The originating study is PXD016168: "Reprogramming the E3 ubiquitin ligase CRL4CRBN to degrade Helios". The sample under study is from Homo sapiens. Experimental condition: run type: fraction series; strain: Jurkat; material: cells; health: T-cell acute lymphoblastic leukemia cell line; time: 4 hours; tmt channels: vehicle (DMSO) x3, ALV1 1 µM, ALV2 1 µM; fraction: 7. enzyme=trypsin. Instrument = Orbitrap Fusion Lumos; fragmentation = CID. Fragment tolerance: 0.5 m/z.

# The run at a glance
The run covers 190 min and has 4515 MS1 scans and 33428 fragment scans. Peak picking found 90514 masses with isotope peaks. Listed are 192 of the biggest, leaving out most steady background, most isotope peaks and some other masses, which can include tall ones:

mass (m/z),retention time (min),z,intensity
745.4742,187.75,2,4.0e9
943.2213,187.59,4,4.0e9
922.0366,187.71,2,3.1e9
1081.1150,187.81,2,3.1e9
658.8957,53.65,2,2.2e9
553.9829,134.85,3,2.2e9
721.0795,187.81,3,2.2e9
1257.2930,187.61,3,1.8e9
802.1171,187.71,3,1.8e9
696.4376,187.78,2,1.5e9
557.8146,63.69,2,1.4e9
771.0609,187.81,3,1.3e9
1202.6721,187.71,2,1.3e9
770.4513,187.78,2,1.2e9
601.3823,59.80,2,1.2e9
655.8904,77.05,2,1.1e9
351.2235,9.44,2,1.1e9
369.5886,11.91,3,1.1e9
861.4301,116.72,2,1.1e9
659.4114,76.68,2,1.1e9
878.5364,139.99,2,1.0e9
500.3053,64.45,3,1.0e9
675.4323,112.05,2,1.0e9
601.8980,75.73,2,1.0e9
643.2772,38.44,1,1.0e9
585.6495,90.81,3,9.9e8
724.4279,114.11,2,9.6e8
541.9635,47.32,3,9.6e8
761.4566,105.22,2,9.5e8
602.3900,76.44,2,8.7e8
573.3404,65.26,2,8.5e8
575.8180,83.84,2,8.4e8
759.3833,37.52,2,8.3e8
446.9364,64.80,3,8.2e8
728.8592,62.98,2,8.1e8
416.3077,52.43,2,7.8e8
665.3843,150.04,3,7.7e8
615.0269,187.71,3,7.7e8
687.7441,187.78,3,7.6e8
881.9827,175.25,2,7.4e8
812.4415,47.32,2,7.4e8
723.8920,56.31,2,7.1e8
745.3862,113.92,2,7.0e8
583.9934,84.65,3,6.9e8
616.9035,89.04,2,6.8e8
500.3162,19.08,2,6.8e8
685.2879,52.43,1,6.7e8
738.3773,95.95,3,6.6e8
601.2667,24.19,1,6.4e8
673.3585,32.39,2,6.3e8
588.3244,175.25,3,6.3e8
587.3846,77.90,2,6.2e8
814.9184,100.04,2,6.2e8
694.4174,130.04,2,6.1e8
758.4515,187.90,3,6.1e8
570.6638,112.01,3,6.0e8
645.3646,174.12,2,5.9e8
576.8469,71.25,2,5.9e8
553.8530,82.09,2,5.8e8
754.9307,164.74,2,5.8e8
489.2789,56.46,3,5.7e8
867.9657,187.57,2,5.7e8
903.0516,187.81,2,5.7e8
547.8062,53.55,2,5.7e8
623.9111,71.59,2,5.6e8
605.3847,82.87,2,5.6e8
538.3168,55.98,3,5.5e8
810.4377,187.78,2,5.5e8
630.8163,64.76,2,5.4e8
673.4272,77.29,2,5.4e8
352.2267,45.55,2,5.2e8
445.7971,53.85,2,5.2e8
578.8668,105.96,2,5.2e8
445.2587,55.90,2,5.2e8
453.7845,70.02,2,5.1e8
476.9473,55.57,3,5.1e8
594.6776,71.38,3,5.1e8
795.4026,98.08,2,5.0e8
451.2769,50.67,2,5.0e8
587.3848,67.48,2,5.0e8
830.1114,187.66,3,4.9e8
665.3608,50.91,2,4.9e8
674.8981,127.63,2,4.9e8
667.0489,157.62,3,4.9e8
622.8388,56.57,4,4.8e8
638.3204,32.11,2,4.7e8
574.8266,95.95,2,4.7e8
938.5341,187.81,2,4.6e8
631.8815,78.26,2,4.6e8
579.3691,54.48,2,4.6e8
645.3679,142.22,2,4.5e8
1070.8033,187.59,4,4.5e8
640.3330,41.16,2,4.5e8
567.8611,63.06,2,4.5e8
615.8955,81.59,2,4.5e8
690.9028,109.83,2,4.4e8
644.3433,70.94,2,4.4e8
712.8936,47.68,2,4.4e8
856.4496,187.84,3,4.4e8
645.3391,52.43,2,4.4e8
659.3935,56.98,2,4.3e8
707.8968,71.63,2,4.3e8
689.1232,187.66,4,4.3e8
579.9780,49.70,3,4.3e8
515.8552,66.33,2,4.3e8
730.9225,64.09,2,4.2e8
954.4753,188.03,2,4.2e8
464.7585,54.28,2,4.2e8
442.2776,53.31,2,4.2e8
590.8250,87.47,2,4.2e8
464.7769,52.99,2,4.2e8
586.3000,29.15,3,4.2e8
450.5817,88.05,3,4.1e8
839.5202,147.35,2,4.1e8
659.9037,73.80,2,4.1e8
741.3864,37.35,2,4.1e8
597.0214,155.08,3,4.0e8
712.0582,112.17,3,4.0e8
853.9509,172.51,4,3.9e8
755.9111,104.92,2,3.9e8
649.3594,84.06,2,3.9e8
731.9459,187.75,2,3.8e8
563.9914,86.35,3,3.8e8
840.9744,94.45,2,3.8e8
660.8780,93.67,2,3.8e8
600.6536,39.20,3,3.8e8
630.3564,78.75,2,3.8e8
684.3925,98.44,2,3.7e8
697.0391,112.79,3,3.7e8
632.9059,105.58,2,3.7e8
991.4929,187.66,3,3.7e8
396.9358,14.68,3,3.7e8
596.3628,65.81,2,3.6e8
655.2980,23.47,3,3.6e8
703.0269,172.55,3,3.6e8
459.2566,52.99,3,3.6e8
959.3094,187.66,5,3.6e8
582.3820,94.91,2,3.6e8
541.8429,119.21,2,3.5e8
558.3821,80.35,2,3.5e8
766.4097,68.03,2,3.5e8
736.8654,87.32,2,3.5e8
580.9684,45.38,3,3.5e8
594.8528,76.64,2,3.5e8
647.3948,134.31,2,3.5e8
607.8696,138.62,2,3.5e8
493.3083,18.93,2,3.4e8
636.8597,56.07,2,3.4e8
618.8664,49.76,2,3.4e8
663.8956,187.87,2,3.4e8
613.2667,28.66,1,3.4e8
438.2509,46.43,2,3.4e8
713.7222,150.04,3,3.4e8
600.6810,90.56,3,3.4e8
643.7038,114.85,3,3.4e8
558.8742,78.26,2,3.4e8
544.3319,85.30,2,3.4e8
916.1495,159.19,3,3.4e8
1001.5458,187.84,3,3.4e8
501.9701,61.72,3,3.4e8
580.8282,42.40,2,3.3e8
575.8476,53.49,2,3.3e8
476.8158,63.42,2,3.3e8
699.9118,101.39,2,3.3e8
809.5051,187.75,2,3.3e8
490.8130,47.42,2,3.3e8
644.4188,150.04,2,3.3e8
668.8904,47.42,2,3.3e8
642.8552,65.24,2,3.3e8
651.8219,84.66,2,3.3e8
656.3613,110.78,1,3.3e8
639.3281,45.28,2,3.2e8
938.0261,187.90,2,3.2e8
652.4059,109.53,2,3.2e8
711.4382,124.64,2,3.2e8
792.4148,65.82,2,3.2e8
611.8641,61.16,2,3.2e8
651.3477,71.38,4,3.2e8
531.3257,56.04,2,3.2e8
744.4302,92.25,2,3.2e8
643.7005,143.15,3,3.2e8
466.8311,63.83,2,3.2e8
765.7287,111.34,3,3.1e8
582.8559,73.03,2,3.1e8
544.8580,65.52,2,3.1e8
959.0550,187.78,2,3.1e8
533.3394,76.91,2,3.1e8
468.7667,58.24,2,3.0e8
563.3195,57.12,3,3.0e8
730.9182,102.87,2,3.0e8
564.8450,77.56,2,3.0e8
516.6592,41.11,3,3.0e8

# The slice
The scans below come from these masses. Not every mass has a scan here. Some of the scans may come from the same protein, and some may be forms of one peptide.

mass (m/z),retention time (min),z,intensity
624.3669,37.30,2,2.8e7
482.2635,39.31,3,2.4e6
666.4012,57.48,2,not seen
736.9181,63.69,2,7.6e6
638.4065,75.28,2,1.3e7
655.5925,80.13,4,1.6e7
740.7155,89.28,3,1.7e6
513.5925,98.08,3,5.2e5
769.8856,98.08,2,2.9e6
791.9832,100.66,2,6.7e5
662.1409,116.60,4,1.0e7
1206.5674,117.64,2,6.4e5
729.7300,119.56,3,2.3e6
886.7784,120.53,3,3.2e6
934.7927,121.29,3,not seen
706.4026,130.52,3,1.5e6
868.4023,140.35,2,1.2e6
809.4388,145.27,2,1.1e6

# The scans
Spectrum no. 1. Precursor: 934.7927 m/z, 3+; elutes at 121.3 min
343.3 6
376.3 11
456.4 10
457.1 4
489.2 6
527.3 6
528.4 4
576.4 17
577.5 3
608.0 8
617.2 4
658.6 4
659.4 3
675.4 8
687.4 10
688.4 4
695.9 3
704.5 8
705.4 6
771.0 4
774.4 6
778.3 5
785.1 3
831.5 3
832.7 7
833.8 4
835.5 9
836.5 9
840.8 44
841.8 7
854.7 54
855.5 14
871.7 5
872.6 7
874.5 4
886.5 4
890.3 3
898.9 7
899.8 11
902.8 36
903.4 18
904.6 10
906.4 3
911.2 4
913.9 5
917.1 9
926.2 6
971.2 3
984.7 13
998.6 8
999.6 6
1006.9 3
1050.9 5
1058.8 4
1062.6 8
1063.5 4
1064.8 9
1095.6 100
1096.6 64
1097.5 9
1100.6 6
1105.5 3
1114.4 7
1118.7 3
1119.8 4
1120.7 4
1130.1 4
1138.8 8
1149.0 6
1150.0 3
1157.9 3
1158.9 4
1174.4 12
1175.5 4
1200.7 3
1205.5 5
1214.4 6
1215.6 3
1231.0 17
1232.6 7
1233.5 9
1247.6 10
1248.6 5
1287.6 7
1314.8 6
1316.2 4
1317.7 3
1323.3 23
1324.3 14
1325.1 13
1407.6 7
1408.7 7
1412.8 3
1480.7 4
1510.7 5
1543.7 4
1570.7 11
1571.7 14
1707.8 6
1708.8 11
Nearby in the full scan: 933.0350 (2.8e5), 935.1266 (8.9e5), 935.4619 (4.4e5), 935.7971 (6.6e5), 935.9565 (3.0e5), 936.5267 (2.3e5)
Top candidate: [TMT6plex]-LLAC[Carbamidomethyl]SQC[Carbamidomethyl]GQC[Carbamidomethyl]YHPYC[Carbamidomethyl]VSIK[TMT6plex]
Assignment confidence: confident, 99%
From: Histone-lysine N-methyltransferase 2C (KMT2C, Q8NEZ4)
Peaks accounted for:
343.3 b1
376.3 y1
456.4 b2
576.4 y3
577.5 y3 isotope
675.4 y4
687.4 b4
688.4 b4 isotope
704.5 b10^2+
774.4 b5
778.3 y10^2+
835.5 y5
854.7 b12^2+
874.5 a6
902.8 b13^2+
984.7 b14^2+
998.6 y6
999.6 y6 isotope
1062.6 b7
1063.5 b7 isotope
1064.8 b15^2+
1095.6 y7
1096.6 y7 isotope
1138.8 y16^2+
1174.4 y17^2+
1231.0 y18^2+
1232.6 y8
1247.6 b9
1248.6 b9 isotope
1407.6 b10
1408.7 b10 isotope
1570.7 b11
1707.8 b12

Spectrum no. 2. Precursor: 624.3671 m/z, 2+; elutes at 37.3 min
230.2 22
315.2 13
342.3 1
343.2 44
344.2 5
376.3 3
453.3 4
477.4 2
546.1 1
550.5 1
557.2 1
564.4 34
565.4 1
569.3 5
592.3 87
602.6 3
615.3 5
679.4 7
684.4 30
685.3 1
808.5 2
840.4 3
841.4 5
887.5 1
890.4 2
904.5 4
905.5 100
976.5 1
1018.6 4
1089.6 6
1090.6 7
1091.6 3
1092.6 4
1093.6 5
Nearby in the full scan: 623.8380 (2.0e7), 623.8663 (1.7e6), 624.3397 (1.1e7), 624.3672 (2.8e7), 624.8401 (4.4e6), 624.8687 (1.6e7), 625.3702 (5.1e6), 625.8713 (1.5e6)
Top candidate: [TMT6plex]-LPEDSTK[TMT6plex]
Assignment confidence: confident, 99%
From: NudC domain-containing protein 1 (NUDCD1, Q96RS6)
Peaks accounted for:
315.2 a1
343.2 b1
376.3 y1
453.3 y6^2+
477.4 y2
564.4 y3
565.4 y3 isotope
569.3 b3
615.3 prec-H2O^2+
679.4 y4
684.4 b4
685.3 b4 isotope
808.5 y5
887.5 y6-H2O
905.5 y6

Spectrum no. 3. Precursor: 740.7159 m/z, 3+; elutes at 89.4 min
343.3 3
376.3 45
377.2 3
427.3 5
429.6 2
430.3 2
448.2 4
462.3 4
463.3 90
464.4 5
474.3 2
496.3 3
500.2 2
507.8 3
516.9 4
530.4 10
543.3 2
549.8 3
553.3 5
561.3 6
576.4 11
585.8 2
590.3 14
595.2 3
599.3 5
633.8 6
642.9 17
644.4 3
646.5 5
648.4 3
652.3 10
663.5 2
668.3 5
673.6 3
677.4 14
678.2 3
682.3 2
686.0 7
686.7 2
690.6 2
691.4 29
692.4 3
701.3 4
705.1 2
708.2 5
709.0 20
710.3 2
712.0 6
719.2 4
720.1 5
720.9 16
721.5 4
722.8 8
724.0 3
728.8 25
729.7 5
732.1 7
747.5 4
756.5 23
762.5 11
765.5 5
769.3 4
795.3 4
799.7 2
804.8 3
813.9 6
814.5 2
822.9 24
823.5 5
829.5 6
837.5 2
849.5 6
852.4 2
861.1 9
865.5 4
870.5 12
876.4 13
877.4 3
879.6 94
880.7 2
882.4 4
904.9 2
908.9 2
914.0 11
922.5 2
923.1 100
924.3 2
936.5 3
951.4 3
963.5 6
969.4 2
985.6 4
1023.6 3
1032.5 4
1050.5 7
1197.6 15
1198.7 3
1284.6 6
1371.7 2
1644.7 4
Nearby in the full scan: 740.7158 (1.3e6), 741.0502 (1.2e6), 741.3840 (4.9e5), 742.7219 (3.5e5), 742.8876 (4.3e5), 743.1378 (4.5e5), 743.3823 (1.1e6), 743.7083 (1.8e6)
Top candidate: [TMT6plex]-LSSETESSFSSSADISK[TMT6plex]
Assignment confidence: confident, 99%
From: Histone-lysine N-methyltransferase 2C (KMT2C, Q8NEZ4)
Peaks accounted for:
343.3 b1
376.3 y1
377.2 y1 isotope
430.3 b2
463.3 y2
464.4 y2 isotope
576.4 y3
590.3 b9-H2O^2+
599.3 b9^2+
642.9 b10^2+
646.5 b4
677.4 b11-H2O^2+
691.4 y4
692.4 y4 isotope
720.9 b12-H2O^2+
728.8 y12-NH3^2+ or y12-H2O^2+
747.5 b5
756.5 b13-H2O^2+
762.5 y5
765.5 b13^2+
822.9 b14^2+
849.5 y6
852.4 y14^2+
870.5 b15-H2O^2+
876.4 b6
877.4 b6 isotope
879.6 b15^2+
914.0 b16-H2O^2+
923.1 b16^2+
936.5 y7
963.5 b7
1023.6 y8
1032.5 b8-H2O
1050.5 b8
1197.6 b9
1198.7 b9 isotope
1284.6 b10
1371.7 b11
1644.7 b14

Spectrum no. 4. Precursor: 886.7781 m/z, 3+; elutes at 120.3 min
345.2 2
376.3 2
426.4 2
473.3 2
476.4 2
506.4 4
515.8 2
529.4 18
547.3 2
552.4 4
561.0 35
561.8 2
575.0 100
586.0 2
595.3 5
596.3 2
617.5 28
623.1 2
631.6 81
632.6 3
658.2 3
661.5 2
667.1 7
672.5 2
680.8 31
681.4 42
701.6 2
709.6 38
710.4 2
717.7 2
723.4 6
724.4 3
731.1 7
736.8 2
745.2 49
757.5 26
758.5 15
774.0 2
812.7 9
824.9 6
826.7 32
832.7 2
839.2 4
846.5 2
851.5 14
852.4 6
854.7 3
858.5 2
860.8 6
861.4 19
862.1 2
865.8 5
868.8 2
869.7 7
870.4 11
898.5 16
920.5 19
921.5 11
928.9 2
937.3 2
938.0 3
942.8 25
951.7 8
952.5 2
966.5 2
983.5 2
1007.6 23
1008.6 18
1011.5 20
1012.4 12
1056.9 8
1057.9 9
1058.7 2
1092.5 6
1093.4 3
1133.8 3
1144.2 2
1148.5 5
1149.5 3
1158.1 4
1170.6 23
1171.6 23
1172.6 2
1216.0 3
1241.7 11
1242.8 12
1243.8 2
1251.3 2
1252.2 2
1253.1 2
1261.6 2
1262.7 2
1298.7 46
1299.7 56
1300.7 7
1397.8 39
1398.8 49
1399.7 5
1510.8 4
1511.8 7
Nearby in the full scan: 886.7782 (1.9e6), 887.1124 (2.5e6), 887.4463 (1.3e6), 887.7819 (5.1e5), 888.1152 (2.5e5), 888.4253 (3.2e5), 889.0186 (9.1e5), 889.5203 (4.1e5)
Top candidate: [TMT6plex]-DSYQQC[Carbamidomethyl]HIVGAYSYPIATLSR
Assignment confidence: confident, 99%
From: Centrosomal protein of 41 kDa (CEP41, Q9BYV8)
Peaks accounted for:
345.2 b1
476.4 y4
547.3 y5
575.0 b7^2+
586.0 y10^2+
595.3 b3
596.3 b3 isotope
631.6 b8^2+
680.8 b9^2+
709.6 b10^2+
723.4 b4
724.4 b4 isotope
745.2 b11^2+
757.5 y7
758.5 y7 isotope
826.7 b12^2+
851.5 b5
852.4 b5 isotope
920.5 y8
921.5 y8 isotope
951.7 b14^2+
1007.6 y9
1008.6 y9 isotope
1011.5 b6
1012.4 b6 isotope
1148.5 b7
1149.5 b7 isotope
1170.6 y10
1241.7 y11
1242.8 b20^2+
1261.6 b8
1262.7 b8 isotope
1298.7 y12
1397.8 y13
1510.8 y14

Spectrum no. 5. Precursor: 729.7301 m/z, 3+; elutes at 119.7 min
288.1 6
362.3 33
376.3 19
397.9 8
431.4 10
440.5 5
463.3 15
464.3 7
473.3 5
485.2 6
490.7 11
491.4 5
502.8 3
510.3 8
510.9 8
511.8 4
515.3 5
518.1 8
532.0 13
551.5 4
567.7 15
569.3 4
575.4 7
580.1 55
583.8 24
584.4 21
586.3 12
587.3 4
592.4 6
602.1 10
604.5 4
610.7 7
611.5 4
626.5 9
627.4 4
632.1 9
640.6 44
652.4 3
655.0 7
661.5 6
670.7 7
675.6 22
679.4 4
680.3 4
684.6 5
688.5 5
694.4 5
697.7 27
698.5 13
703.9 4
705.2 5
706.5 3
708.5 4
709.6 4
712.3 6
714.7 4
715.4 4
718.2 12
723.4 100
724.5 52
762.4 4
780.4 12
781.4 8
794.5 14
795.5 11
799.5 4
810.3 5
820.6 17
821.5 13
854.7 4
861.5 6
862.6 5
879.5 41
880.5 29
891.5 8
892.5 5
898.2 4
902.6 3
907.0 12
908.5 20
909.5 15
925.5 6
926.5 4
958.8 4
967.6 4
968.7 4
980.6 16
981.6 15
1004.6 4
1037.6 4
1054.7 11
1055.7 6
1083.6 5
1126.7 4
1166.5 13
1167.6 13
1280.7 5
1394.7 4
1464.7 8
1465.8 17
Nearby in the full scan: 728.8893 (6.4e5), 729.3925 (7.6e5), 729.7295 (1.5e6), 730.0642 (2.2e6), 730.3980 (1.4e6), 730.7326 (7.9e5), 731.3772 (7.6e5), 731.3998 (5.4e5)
Top candidate: [TMT6plex]-SFQSTVTGELNAPYSK[TMT6plex]
Assignment confidence: confident, 99%
From: Histone-lysine N-methyltransferase 2C (KMT2C, Q8NEZ4)
Peaks accounted for:
362.3 y4^2+
376.3 y1
463.3 y2
490.7 b7^2+
510.3 b8-H2O^2+
583.8 b9^2+
592.4 b3
604.5 y9^2+
626.5 y3
627.4 y3 isotope
640.6 b10^2+
655.0 y10^2+
679.4 b4
697.7 b11^2+
723.4 y4
724.5 y4 isotope
762.4 b5-H2O
780.4 b5
794.5 y5
861.5 b6-H2O
879.5 b6
880.5 b6 isotope
891.5 y6-NH3
892.5 y6-NH3 isotope
908.5 y6
909.5 y6 isotope
980.6 b7
1004.6 y7-NH3
1037.6 b8
1166.5 b9
1464.7 b12

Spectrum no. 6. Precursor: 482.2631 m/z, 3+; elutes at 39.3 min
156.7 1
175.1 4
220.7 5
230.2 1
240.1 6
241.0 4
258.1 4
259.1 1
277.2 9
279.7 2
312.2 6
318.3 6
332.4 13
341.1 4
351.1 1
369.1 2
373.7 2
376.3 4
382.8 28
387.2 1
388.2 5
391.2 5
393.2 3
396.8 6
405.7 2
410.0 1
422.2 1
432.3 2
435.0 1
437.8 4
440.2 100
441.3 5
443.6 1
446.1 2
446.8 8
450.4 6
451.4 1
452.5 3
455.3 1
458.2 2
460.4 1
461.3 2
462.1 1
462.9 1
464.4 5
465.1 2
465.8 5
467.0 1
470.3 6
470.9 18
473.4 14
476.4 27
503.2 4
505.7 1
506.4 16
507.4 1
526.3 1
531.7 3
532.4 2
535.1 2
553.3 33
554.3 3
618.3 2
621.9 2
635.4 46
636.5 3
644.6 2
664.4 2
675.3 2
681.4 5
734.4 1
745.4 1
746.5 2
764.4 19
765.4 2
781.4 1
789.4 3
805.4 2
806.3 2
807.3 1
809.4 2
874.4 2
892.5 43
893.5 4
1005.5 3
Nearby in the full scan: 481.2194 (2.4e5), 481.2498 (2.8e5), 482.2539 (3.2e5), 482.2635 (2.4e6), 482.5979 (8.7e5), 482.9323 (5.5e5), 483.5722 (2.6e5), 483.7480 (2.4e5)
Top candidate: [TMT6plex]-YLEEQIGAHR
Assignment confidence: confident, 99%
From: Histone-lysine N-methyltransferase 2C (KMT2C, Q8NEZ4)
Peaks accounted for:
175.1 y1
220.7 y4^2+
277.2 y5^2+
312.2 y2
341.1 y6^2+
382.8 b4^2+
393.2 b1
405.7 y7^2+
440.2 y4
441.3 y4 isotope
446.8 b5^2+
470.3 y8^2+
476.4 prec-H2O^3+
503.2 b6^2+
506.4 b2
507.4 b2 isotope
553.3 y5
554.3 y5 isotope
635.4 b3
636.5 b3 isotope
681.4 y6
764.4 b4
765.4 b4 isotope
874.4 b5-H2O
892.5 b5
893.5 b5 isotope
1005.5 b6

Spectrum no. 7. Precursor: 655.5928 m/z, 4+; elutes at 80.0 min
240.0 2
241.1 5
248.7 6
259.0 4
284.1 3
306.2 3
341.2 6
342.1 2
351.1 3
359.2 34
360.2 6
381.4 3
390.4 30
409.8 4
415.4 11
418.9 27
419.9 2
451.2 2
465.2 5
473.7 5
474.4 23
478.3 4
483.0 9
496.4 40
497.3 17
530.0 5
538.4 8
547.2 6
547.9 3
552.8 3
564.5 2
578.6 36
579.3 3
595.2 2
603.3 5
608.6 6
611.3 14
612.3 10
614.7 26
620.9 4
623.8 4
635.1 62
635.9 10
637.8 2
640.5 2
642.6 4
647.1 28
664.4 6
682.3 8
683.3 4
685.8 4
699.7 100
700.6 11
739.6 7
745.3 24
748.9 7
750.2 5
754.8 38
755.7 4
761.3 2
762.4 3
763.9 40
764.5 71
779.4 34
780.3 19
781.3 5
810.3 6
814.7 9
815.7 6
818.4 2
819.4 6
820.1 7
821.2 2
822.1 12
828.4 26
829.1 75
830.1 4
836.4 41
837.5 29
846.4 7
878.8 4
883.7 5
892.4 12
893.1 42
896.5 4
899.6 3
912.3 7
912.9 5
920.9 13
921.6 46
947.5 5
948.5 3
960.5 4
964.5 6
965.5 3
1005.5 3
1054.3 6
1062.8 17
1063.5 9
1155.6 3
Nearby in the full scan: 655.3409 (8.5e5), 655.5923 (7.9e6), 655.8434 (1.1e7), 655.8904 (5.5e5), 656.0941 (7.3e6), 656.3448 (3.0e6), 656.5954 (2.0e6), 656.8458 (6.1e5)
Top candidate: [TMT6plex]-K[TMT6plex]IEYYLEEEQGPADHPSR
Assignment confidence: confident, 99%
From: Centrosomal protein of 41 kDa (CEP41, Q9BYV8)
Peaks accounted for:
341.2 y3-H2O
359.2 y3
360.2 y3 isotope
390.4 y7^2+
415.4 b3^2+
418.9 y8^2+
478.3 y4-H2O
483.0 y9^2+
496.4 y4
497.3 y4 isotope
578.6 b5^2+
611.3 y5
635.1 b6^2+
682.3 y6
683.3 y6 isotope
699.7 b7^2+
754.8 b15^3+
762.4 y7-NH3
763.9 b8^2+
779.4 y7
780.3 y7 isotope
814.7 y14^2+
818.4 y8-H2O
828.4 b9^2+
836.4 y8
892.4 b10^2+
920.9 b11^2+
964.5 y9
965.5 y9 isotope
1062.8 b14^2+
1155.6 b5

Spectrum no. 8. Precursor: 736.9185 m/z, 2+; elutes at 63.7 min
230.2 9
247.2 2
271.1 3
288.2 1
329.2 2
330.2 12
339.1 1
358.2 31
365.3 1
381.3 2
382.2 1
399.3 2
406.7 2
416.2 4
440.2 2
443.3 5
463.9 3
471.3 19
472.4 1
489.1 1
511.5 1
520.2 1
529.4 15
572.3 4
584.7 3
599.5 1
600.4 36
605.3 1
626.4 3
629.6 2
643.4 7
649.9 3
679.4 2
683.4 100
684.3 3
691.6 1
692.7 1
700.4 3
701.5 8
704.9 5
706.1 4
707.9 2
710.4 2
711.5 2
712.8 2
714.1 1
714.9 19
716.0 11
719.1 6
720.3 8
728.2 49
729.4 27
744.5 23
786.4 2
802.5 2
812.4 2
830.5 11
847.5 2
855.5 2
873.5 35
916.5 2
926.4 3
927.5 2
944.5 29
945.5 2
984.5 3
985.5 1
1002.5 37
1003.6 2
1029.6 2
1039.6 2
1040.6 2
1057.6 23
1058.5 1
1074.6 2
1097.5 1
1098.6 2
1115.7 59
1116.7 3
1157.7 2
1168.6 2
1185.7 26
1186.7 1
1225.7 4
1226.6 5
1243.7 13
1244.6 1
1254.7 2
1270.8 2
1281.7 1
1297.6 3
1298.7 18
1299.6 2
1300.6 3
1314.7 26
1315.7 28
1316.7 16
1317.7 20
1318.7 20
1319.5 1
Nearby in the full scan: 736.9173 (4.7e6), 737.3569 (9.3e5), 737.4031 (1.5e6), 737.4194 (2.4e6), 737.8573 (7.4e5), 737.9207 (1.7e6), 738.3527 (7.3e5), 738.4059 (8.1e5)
Top candidate: [TMT6plex]-QLEETNLQLR
Assignment confidence: confident, 99%
From: Progesterone-induced-blocking factor 1 (PIBF1, Q8WXW3)
Peaks accounted for:
271.1 y2-NH3
330.2 a1
358.2 b1
399.3 y3-NH3
416.2 y3
443.3 a2
471.3 b2
472.4 b2 isotope
529.4 y4
572.3 a3
600.4 b3
626.4 y5-NH3
643.4 y5
701.5 a4
728.2 prec-H2O^2+
729.4 b4
744.5 y6
812.4 b5-H2O
830.5 b5
855.5 y7-H2O
873.5 y7
926.4 b6-H2O
944.5 b6
945.5 b6 isotope
984.5 y8-H2O
1002.5 y8
1003.6 y8 isotope
1029.6 a7
1057.6 b7
1058.5 b7 isotope
1115.7 y9
1116.7 y9 isotope
1168.6 b8-NH3
1185.7 b8
1186.7 b8 isotope
1298.7 b9
1299.6 b9 isotope

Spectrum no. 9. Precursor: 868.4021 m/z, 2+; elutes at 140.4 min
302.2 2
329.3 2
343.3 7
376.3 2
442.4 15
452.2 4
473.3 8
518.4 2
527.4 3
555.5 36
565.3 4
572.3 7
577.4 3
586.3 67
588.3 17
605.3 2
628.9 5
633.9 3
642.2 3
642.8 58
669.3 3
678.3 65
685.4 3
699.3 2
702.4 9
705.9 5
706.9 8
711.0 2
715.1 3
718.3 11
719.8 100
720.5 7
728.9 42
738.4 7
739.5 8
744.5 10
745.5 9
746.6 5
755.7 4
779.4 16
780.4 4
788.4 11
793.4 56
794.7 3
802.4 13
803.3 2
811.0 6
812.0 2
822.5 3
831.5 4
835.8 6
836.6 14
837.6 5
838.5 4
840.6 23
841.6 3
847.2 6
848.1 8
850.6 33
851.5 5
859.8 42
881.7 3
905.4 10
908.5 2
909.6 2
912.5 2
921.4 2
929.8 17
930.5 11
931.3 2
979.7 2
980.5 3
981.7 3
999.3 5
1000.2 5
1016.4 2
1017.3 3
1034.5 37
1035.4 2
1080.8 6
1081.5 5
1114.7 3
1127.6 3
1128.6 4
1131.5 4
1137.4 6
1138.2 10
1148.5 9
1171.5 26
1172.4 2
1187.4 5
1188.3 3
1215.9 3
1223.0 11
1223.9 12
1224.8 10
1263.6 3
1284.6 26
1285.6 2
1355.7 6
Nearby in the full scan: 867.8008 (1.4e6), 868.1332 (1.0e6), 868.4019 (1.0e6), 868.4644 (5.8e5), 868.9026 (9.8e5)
Top candidate: [TMT6plex]-QDDMWEHIATFN
Assignment confidence: confident, 99%
From: NudC domain-containing protein 1 (NUDCD1, Q96RS6)
Peaks accounted for:
452.2 y4
473.3 b2
565.3 y5
586.3 b7^2+
588.3 b3
642.8 b8^2+
678.3 b9^2+
685.4 y6-NH3
702.4 y6 or b4-NH3
728.9 b10^2+
802.4 b11^2+
831.5 y7
859.8 prec-H2O^2+
905.4 b5
1016.4 b6-H2O
1034.5 b6
1035.4 b6 isotope
1131.5 y9-NH3
1148.5 y9
1171.5 b7
1172.4 b7 isotope
1263.6 y10
1284.6 b8
1285.6 b8 isotope
1355.7 b9

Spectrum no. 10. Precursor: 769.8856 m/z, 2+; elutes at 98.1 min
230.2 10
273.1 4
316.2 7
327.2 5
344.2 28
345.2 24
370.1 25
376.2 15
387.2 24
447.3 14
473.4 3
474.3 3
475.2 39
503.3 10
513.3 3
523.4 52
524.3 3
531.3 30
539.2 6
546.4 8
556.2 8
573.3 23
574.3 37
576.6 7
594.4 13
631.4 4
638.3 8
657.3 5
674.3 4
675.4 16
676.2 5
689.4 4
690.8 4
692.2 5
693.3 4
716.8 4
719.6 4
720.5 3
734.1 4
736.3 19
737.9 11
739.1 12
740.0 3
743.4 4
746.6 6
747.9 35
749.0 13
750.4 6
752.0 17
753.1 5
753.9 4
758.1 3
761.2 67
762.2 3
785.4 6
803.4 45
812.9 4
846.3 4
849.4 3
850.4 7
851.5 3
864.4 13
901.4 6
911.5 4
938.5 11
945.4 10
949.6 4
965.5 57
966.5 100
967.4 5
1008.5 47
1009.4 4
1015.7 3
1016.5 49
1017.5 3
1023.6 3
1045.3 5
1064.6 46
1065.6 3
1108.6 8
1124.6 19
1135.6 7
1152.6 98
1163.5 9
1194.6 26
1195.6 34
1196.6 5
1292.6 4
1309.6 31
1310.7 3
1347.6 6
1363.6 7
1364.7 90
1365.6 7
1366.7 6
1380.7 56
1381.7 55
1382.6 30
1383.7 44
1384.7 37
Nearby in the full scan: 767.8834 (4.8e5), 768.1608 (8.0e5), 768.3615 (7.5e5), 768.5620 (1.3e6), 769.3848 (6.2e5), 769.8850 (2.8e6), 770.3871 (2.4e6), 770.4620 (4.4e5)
Top candidate: [TMT6plex]-NMVTQYWPDR
Assignment confidence: confident, 99%
From: Importin-8 (IPO8, O15397)
Peaks accounted for:
273.1 y2-NH3
316.2 a1
344.2 b1
370.1 y3-NH3
387.2 y3
447.3 a2
475.2 b2
546.4 a3
573.3 y4
574.3 b3
657.3 b4-H2O
675.4 b4
676.2 b4 isotope
736.3 y5
761.2 prec-H2O^2+
785.4 b5-H2O
803.4 b5
846.3 y6-H2O
864.4 y6
938.5 a6
949.6 b6-NH3
965.5 y7
966.5 b6
967.4 b6 isotope
1064.6 y8
1065.6 y8 isotope
1124.6 a7
1135.6 b7-NH3
1152.6 b7
1195.6 y9
1196.6 y9 isotope
1347.6 b9-NH3
1364.7 b9
1365.6 b9 isotope

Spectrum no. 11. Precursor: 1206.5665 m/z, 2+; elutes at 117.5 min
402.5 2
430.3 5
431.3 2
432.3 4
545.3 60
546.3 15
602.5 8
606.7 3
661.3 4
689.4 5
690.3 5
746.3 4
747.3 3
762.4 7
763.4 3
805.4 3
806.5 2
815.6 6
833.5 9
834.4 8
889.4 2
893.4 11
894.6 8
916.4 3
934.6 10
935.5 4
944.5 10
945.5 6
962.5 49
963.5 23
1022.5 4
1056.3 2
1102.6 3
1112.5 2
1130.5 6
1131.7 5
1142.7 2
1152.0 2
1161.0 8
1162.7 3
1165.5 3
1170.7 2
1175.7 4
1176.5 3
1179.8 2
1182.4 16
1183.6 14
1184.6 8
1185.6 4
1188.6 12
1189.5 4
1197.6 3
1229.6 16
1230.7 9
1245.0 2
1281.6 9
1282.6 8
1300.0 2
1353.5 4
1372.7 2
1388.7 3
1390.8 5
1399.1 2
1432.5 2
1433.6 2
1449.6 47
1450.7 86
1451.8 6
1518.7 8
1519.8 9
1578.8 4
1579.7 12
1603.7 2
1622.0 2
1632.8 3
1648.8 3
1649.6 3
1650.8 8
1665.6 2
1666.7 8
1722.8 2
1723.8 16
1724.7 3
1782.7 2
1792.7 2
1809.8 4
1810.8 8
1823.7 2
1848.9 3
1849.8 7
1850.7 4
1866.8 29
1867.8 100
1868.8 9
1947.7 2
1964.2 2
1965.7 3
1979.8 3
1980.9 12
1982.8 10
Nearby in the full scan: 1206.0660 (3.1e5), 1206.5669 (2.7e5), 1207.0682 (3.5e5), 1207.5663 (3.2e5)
Top candidate: [TMT6plex]-SLDGSGSEPAVC[Carbamidomethyl]EMC[Carbamidomethyl]GIVGTR with an M+1 precursor
Assignment confidence: confident, 99%
From: Lethal(3)malignant brain tumor-like protein 2 (L3MBTL2, Q969R5)
Peaks accounted for:
430.3 b2
431.3 b2 isotope
432.3 y4
545.3 y5 or b3
661.3 a5
689.4 b5
746.3 b6
762.4 y7
763.4 y7 isotope
805.4 a7
833.5 b7 or y15^2+
893.4 y8
894.6 y8 isotope
944.5 b8-H2O
962.5 b8
963.5 b8 isotope
1022.5 y9
1102.6 a10
1112.5 b10-H2O
1130.5 b10
1131.7 b10 isotope
1165.5 y10-NH3
1182.4 y10
1183.6 y10 isotope
1229.6 b11
1230.7 b11 isotope
1281.6 y11
1282.6 y11 isotope
1432.5 y13-NH3
1433.6 y13-NH3 isotope
1449.6 y13
1518.7 b13
1519.8 b13 isotope
1578.8 y14
1648.8 y15-NH3
1649.6 b14
1866.8 y18 or b16
1979.8 b17

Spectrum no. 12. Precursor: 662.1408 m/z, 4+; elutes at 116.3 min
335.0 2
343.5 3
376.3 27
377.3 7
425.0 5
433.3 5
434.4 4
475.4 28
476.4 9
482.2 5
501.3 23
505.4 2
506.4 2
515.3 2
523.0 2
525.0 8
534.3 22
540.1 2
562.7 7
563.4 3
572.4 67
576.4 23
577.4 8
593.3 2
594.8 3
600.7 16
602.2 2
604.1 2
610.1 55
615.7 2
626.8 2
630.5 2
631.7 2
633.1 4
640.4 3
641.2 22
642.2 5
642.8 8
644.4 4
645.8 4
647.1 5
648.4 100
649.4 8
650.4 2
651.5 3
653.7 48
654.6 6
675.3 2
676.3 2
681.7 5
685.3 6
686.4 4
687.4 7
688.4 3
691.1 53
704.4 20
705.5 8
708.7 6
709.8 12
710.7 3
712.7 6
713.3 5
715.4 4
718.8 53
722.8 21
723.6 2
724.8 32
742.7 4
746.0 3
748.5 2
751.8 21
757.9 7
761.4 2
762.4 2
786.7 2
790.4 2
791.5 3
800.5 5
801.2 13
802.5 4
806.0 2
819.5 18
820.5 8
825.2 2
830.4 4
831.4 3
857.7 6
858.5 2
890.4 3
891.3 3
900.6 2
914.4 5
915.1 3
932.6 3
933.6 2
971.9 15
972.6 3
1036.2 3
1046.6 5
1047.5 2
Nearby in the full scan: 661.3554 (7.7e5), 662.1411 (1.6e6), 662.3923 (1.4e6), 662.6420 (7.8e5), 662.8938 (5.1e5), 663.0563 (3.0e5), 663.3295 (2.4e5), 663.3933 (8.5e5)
Top candidate: [TMT6plex]-NFK[TMT6plex]PVVYHGVNLDQTVK[TMT6plex]
Assignment confidence: confident, 99%
From: UPF0538 protein C2orf76 (C2orf76, Q3KRA6)
Peaks accounted for:
376.3 y1
377.3 y1 isotope
475.4 y2
476.4 y2 isotope
501.3 b9^3+
534.3 b10^3+
572.4 b6^2+ or b11^3+
576.4 y3
577.4 y3 isotope
610.1 b12^3+
648.4 b13^3+
653.7 b7^2+
691.1 b14^3+
704.4 y4
705.5 y4 isotope
722.8 b8^2+
724.8 b15^3+
800.5 b10^2+
819.5 y5
820.5 y5 isotope
932.6 y6
933.6 y6 isotope
971.9 b13^2+
1046.6 y7
1047.5 y7 isotope

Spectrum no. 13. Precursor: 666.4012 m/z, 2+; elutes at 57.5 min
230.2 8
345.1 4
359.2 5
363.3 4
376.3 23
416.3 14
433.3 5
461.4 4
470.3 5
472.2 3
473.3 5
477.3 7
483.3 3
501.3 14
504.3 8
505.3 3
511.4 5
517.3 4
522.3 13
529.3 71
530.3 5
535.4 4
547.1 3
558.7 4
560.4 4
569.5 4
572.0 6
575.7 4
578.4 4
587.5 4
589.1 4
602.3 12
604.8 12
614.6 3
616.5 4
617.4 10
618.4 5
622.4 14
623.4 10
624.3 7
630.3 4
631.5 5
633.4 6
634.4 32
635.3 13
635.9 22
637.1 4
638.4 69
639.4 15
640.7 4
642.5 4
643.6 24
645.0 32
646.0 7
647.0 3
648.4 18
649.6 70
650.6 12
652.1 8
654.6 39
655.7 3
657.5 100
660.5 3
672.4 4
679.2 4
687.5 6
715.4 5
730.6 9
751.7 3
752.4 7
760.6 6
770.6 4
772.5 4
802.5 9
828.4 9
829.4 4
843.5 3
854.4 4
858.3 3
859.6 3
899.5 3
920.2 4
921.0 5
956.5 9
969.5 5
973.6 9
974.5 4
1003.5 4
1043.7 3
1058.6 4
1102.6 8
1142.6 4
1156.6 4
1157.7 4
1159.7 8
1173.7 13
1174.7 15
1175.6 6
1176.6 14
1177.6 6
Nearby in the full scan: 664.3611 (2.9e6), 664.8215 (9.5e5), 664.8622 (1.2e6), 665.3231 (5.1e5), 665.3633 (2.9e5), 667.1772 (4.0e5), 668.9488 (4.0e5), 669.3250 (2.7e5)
Top candidate: [TMT6plex]-ENELLQK[TMT6plex]
Assignment confidence: tentative, 60%
From: Girdin (CCDC88A, Q3V6T2), if the peptide is right
Peaks accounted for:
376.3 y1
473.3 b2
504.3 y2
505.3 y2 isotope
602.3 b3
617.4 y3
618.4 y3 isotope
657.5 prec-H2O^2+
715.4 b4
730.6 y4
828.4 b5
829.4 b5 isotope
859.6 y5
956.5 b6
973.6 y6
974.5 y6 isotope

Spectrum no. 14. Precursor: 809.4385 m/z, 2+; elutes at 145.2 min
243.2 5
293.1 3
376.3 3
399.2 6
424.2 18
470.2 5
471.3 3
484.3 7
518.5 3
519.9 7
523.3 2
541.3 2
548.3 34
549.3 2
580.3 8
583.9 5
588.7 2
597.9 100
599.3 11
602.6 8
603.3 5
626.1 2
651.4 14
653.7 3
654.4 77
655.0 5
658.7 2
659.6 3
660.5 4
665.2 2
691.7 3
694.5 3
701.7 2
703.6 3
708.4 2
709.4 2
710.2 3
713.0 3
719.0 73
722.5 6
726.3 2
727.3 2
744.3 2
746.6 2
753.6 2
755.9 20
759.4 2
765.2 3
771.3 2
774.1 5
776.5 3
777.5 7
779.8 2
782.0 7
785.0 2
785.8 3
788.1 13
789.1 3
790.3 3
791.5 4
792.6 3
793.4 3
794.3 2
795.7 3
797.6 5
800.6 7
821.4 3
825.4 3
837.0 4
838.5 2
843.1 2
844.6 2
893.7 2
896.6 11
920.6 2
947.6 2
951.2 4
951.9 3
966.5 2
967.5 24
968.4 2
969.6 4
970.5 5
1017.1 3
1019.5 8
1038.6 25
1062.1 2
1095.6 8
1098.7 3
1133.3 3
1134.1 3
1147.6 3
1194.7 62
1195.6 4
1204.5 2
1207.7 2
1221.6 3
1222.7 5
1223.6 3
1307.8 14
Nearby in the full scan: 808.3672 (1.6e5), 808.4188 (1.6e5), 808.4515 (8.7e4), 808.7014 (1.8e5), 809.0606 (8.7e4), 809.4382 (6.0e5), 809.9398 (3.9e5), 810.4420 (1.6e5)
Top candidate: [TMT6plex]-LQQPEAAAGVLEY
Assignment confidence: confident, 99%
From: Serine/threonine-protein kinase mTOR (MTOR, P42345)
Peaks accounted for:
293.1 y2-H2O
424.2 y3
523.3 y4
580.3 y5
599.3 b3
651.4 y6
722.5 y7
896.6 b6
967.5 b7
968.4 b7 isotope
1019.5 y10
1038.6 b8
1095.6 b9
1147.6 y11
1194.7 b10
1195.6 b10 isotope
1307.8 b11

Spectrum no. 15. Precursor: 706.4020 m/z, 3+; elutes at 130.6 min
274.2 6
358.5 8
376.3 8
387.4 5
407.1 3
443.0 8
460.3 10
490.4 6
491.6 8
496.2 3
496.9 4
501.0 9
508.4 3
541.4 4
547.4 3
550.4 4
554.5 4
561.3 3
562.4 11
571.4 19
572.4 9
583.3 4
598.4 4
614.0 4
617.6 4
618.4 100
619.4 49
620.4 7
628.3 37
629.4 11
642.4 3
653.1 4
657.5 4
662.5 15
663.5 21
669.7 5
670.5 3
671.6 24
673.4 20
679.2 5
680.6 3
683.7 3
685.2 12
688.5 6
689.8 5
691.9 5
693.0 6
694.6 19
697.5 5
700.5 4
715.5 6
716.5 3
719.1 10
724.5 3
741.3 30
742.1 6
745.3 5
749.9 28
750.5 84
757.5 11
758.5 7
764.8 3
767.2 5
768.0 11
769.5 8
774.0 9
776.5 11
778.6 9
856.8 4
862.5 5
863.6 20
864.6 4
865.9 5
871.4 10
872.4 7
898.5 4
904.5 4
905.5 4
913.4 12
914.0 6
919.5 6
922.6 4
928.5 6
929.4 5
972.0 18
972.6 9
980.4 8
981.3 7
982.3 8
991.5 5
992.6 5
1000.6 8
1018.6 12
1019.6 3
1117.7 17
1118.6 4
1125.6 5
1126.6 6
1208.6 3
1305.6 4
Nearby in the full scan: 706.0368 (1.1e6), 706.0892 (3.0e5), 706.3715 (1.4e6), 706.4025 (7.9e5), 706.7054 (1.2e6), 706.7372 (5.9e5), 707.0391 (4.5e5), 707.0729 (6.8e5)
Top candidate: [TMT6plex]-NYLNQGVVHSITWK[TMT6plex]
Assignment confidence: confident, 99%
From: Importin-8 (IPO8, O15397)
Peaks accounted for:
376.3 y1
460.3 b6^2+
501.0 y6^2+ or b7-H2O^2+
562.4 y2
628.3 b9^2+ or y9^2+
662.5 b10-H2O^2+
663.5 y3
671.6 b10^2+
719.1 b11-H2O^2+
749.9 y11^2+
769.5 b12-H2O^2+
776.5 y4
778.6 b12^2+
862.5 b5
863.6 y5
864.6 y5 isotope
871.4 b13^2+
919.5 b6
1018.6 b7
1019.6 b7 isotope
1117.7 b8
1118.6 b8 isotope

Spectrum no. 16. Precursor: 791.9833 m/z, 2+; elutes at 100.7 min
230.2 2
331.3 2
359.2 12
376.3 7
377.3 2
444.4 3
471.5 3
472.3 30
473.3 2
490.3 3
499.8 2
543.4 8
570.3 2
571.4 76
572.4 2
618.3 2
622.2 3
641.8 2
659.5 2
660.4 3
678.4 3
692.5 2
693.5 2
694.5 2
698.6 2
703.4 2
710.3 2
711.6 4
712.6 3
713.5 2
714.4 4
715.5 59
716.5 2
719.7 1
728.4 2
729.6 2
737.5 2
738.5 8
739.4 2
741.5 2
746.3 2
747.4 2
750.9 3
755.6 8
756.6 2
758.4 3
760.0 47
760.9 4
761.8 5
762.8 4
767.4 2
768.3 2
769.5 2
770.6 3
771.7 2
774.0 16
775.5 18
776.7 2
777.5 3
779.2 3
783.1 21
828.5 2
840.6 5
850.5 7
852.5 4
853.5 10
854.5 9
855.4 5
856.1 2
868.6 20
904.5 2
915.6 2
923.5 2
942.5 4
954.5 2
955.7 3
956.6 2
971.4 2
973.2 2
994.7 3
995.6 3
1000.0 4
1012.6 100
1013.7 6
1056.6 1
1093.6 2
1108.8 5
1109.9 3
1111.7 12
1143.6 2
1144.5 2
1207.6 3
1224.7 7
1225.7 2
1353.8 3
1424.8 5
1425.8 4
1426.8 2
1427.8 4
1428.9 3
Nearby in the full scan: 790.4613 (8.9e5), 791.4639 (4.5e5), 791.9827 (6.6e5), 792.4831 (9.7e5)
Top candidate: [TMT6plex]-ELVPSIPQNK[TMT6plex]
Assignment confidence: confident, 99%
From: DNA-binding protein inhibitor ID-2 (ID2, Q02363)
Peaks accounted for:
331.3 a1
359.2 b1
376.3 y1
377.3 y1 isotope
444.4 a2
472.3 b2
490.3 y2
543.4 a3
571.4 b3
572.4 b3 isotope
715.5 y4
716.5 y4 isotope
737.5 b5-H2O
755.6 b5
756.6 b5 isotope
783.1 prec-H2O^2+
828.5 y5
840.6 a6
850.5 b6-H2O
868.6 b6
915.6 y6
1012.6 y7
1013.7 y7 isotope
1093.6 b8
1111.7 y8
1224.7 y9
1225.7 y9 isotope

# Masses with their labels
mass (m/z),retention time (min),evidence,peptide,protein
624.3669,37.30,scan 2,[TMT6plex]-LPEDSTK[TMT6plex],NUDCD1
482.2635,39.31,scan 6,[TMT6plex]-YLEEQIGAHR,KMT2C
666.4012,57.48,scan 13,[TMT6plex]-ENELLQK[TMT6plex] (uncertain),"CCDC88A, if the peptide is right"
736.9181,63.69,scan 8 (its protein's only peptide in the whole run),[TMT6plex]-QLEETNLQLR,PIBF1 (rests on one peptide)
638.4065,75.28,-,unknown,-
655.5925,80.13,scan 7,[TMT6plex]-K[TMT6plex]IEYYLEEEQGPADHPSR,CEP41
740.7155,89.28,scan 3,[TMT6plex]-LSSETESSFSSSADISK[TMT6plex],KMT2C
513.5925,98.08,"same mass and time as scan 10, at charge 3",[TMT6plex]-NMVTQYWPDR,IPO8
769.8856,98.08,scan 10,[TMT6plex]-NMVTQYWPDR,IPO8
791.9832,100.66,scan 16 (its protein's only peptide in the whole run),[TMT6plex]-ELVPSIPQNK[TMT6plex],ID2 (rests on one peptide)
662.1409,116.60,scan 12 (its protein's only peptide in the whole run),[TMT6plex]-NFK[TMT6plex]PVVYHGVNLDQTVK[TMT6plex],C2orf76 (rests on one peptide)
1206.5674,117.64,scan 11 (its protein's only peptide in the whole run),[TMT6plex]-SLDGSGSEPAVC[Carbamidomethyl]EMC[Carbamidomethyl]GIVGTR with an M+1 precursor,L3MBTL2 (rests on one peptide)
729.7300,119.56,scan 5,[TMT6plex]-SFQSTVTGELNAPYSK[TMT6plex],KMT2C
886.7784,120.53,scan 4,[TMT6plex]-DSYQQC[Carbamidomethyl]HIVGAYSYPIATLSR,CEP41
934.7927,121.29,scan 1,[TMT6plex]-LLAC[Carbamidomethyl]SQC[Carbamidomethyl]GQC[Carbamidomethyl]YHPYC[Carbamidomethyl]VSIK[TMT6plex],KMT2C
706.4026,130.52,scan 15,[TMT6plex]-NYLNQGVVHSITWK[TMT6plex],IPO8
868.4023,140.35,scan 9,[TMT6plex]-QDDMWEHIATFN,NUDCD1
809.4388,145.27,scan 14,[TMT6plex]-LQQPEAAAGVLEY,MTOR

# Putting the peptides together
- Scans 1, 3, 5 and 6: 4 peptides of Histone-lysine N-methyltransferase 2C (KMT2C, Q8NEZ4). These scans cover residues 762-778, 974-992, 3197-3206 and 4737-4752 of its 4911 residues.
- Scans 2 and 9: 2 peptides of NudC domain-containing protein 1 (NUDCD1, Q96RS6). These scans cover residues 293-299 and 473-484 of its 583 residues.
- Scans 4 and 7: 2 peptides of Centrosomal protein of 41 kDa (CEP41, Q9BYV8). These scans cover residues 182-202 and 309-326 of its 373 residues.
- Scans 10 and 15: 2 peptides of Importin-8 (IPO8, O15397). These scans cover residues 62-71 and 328-341 of its 1037 residues.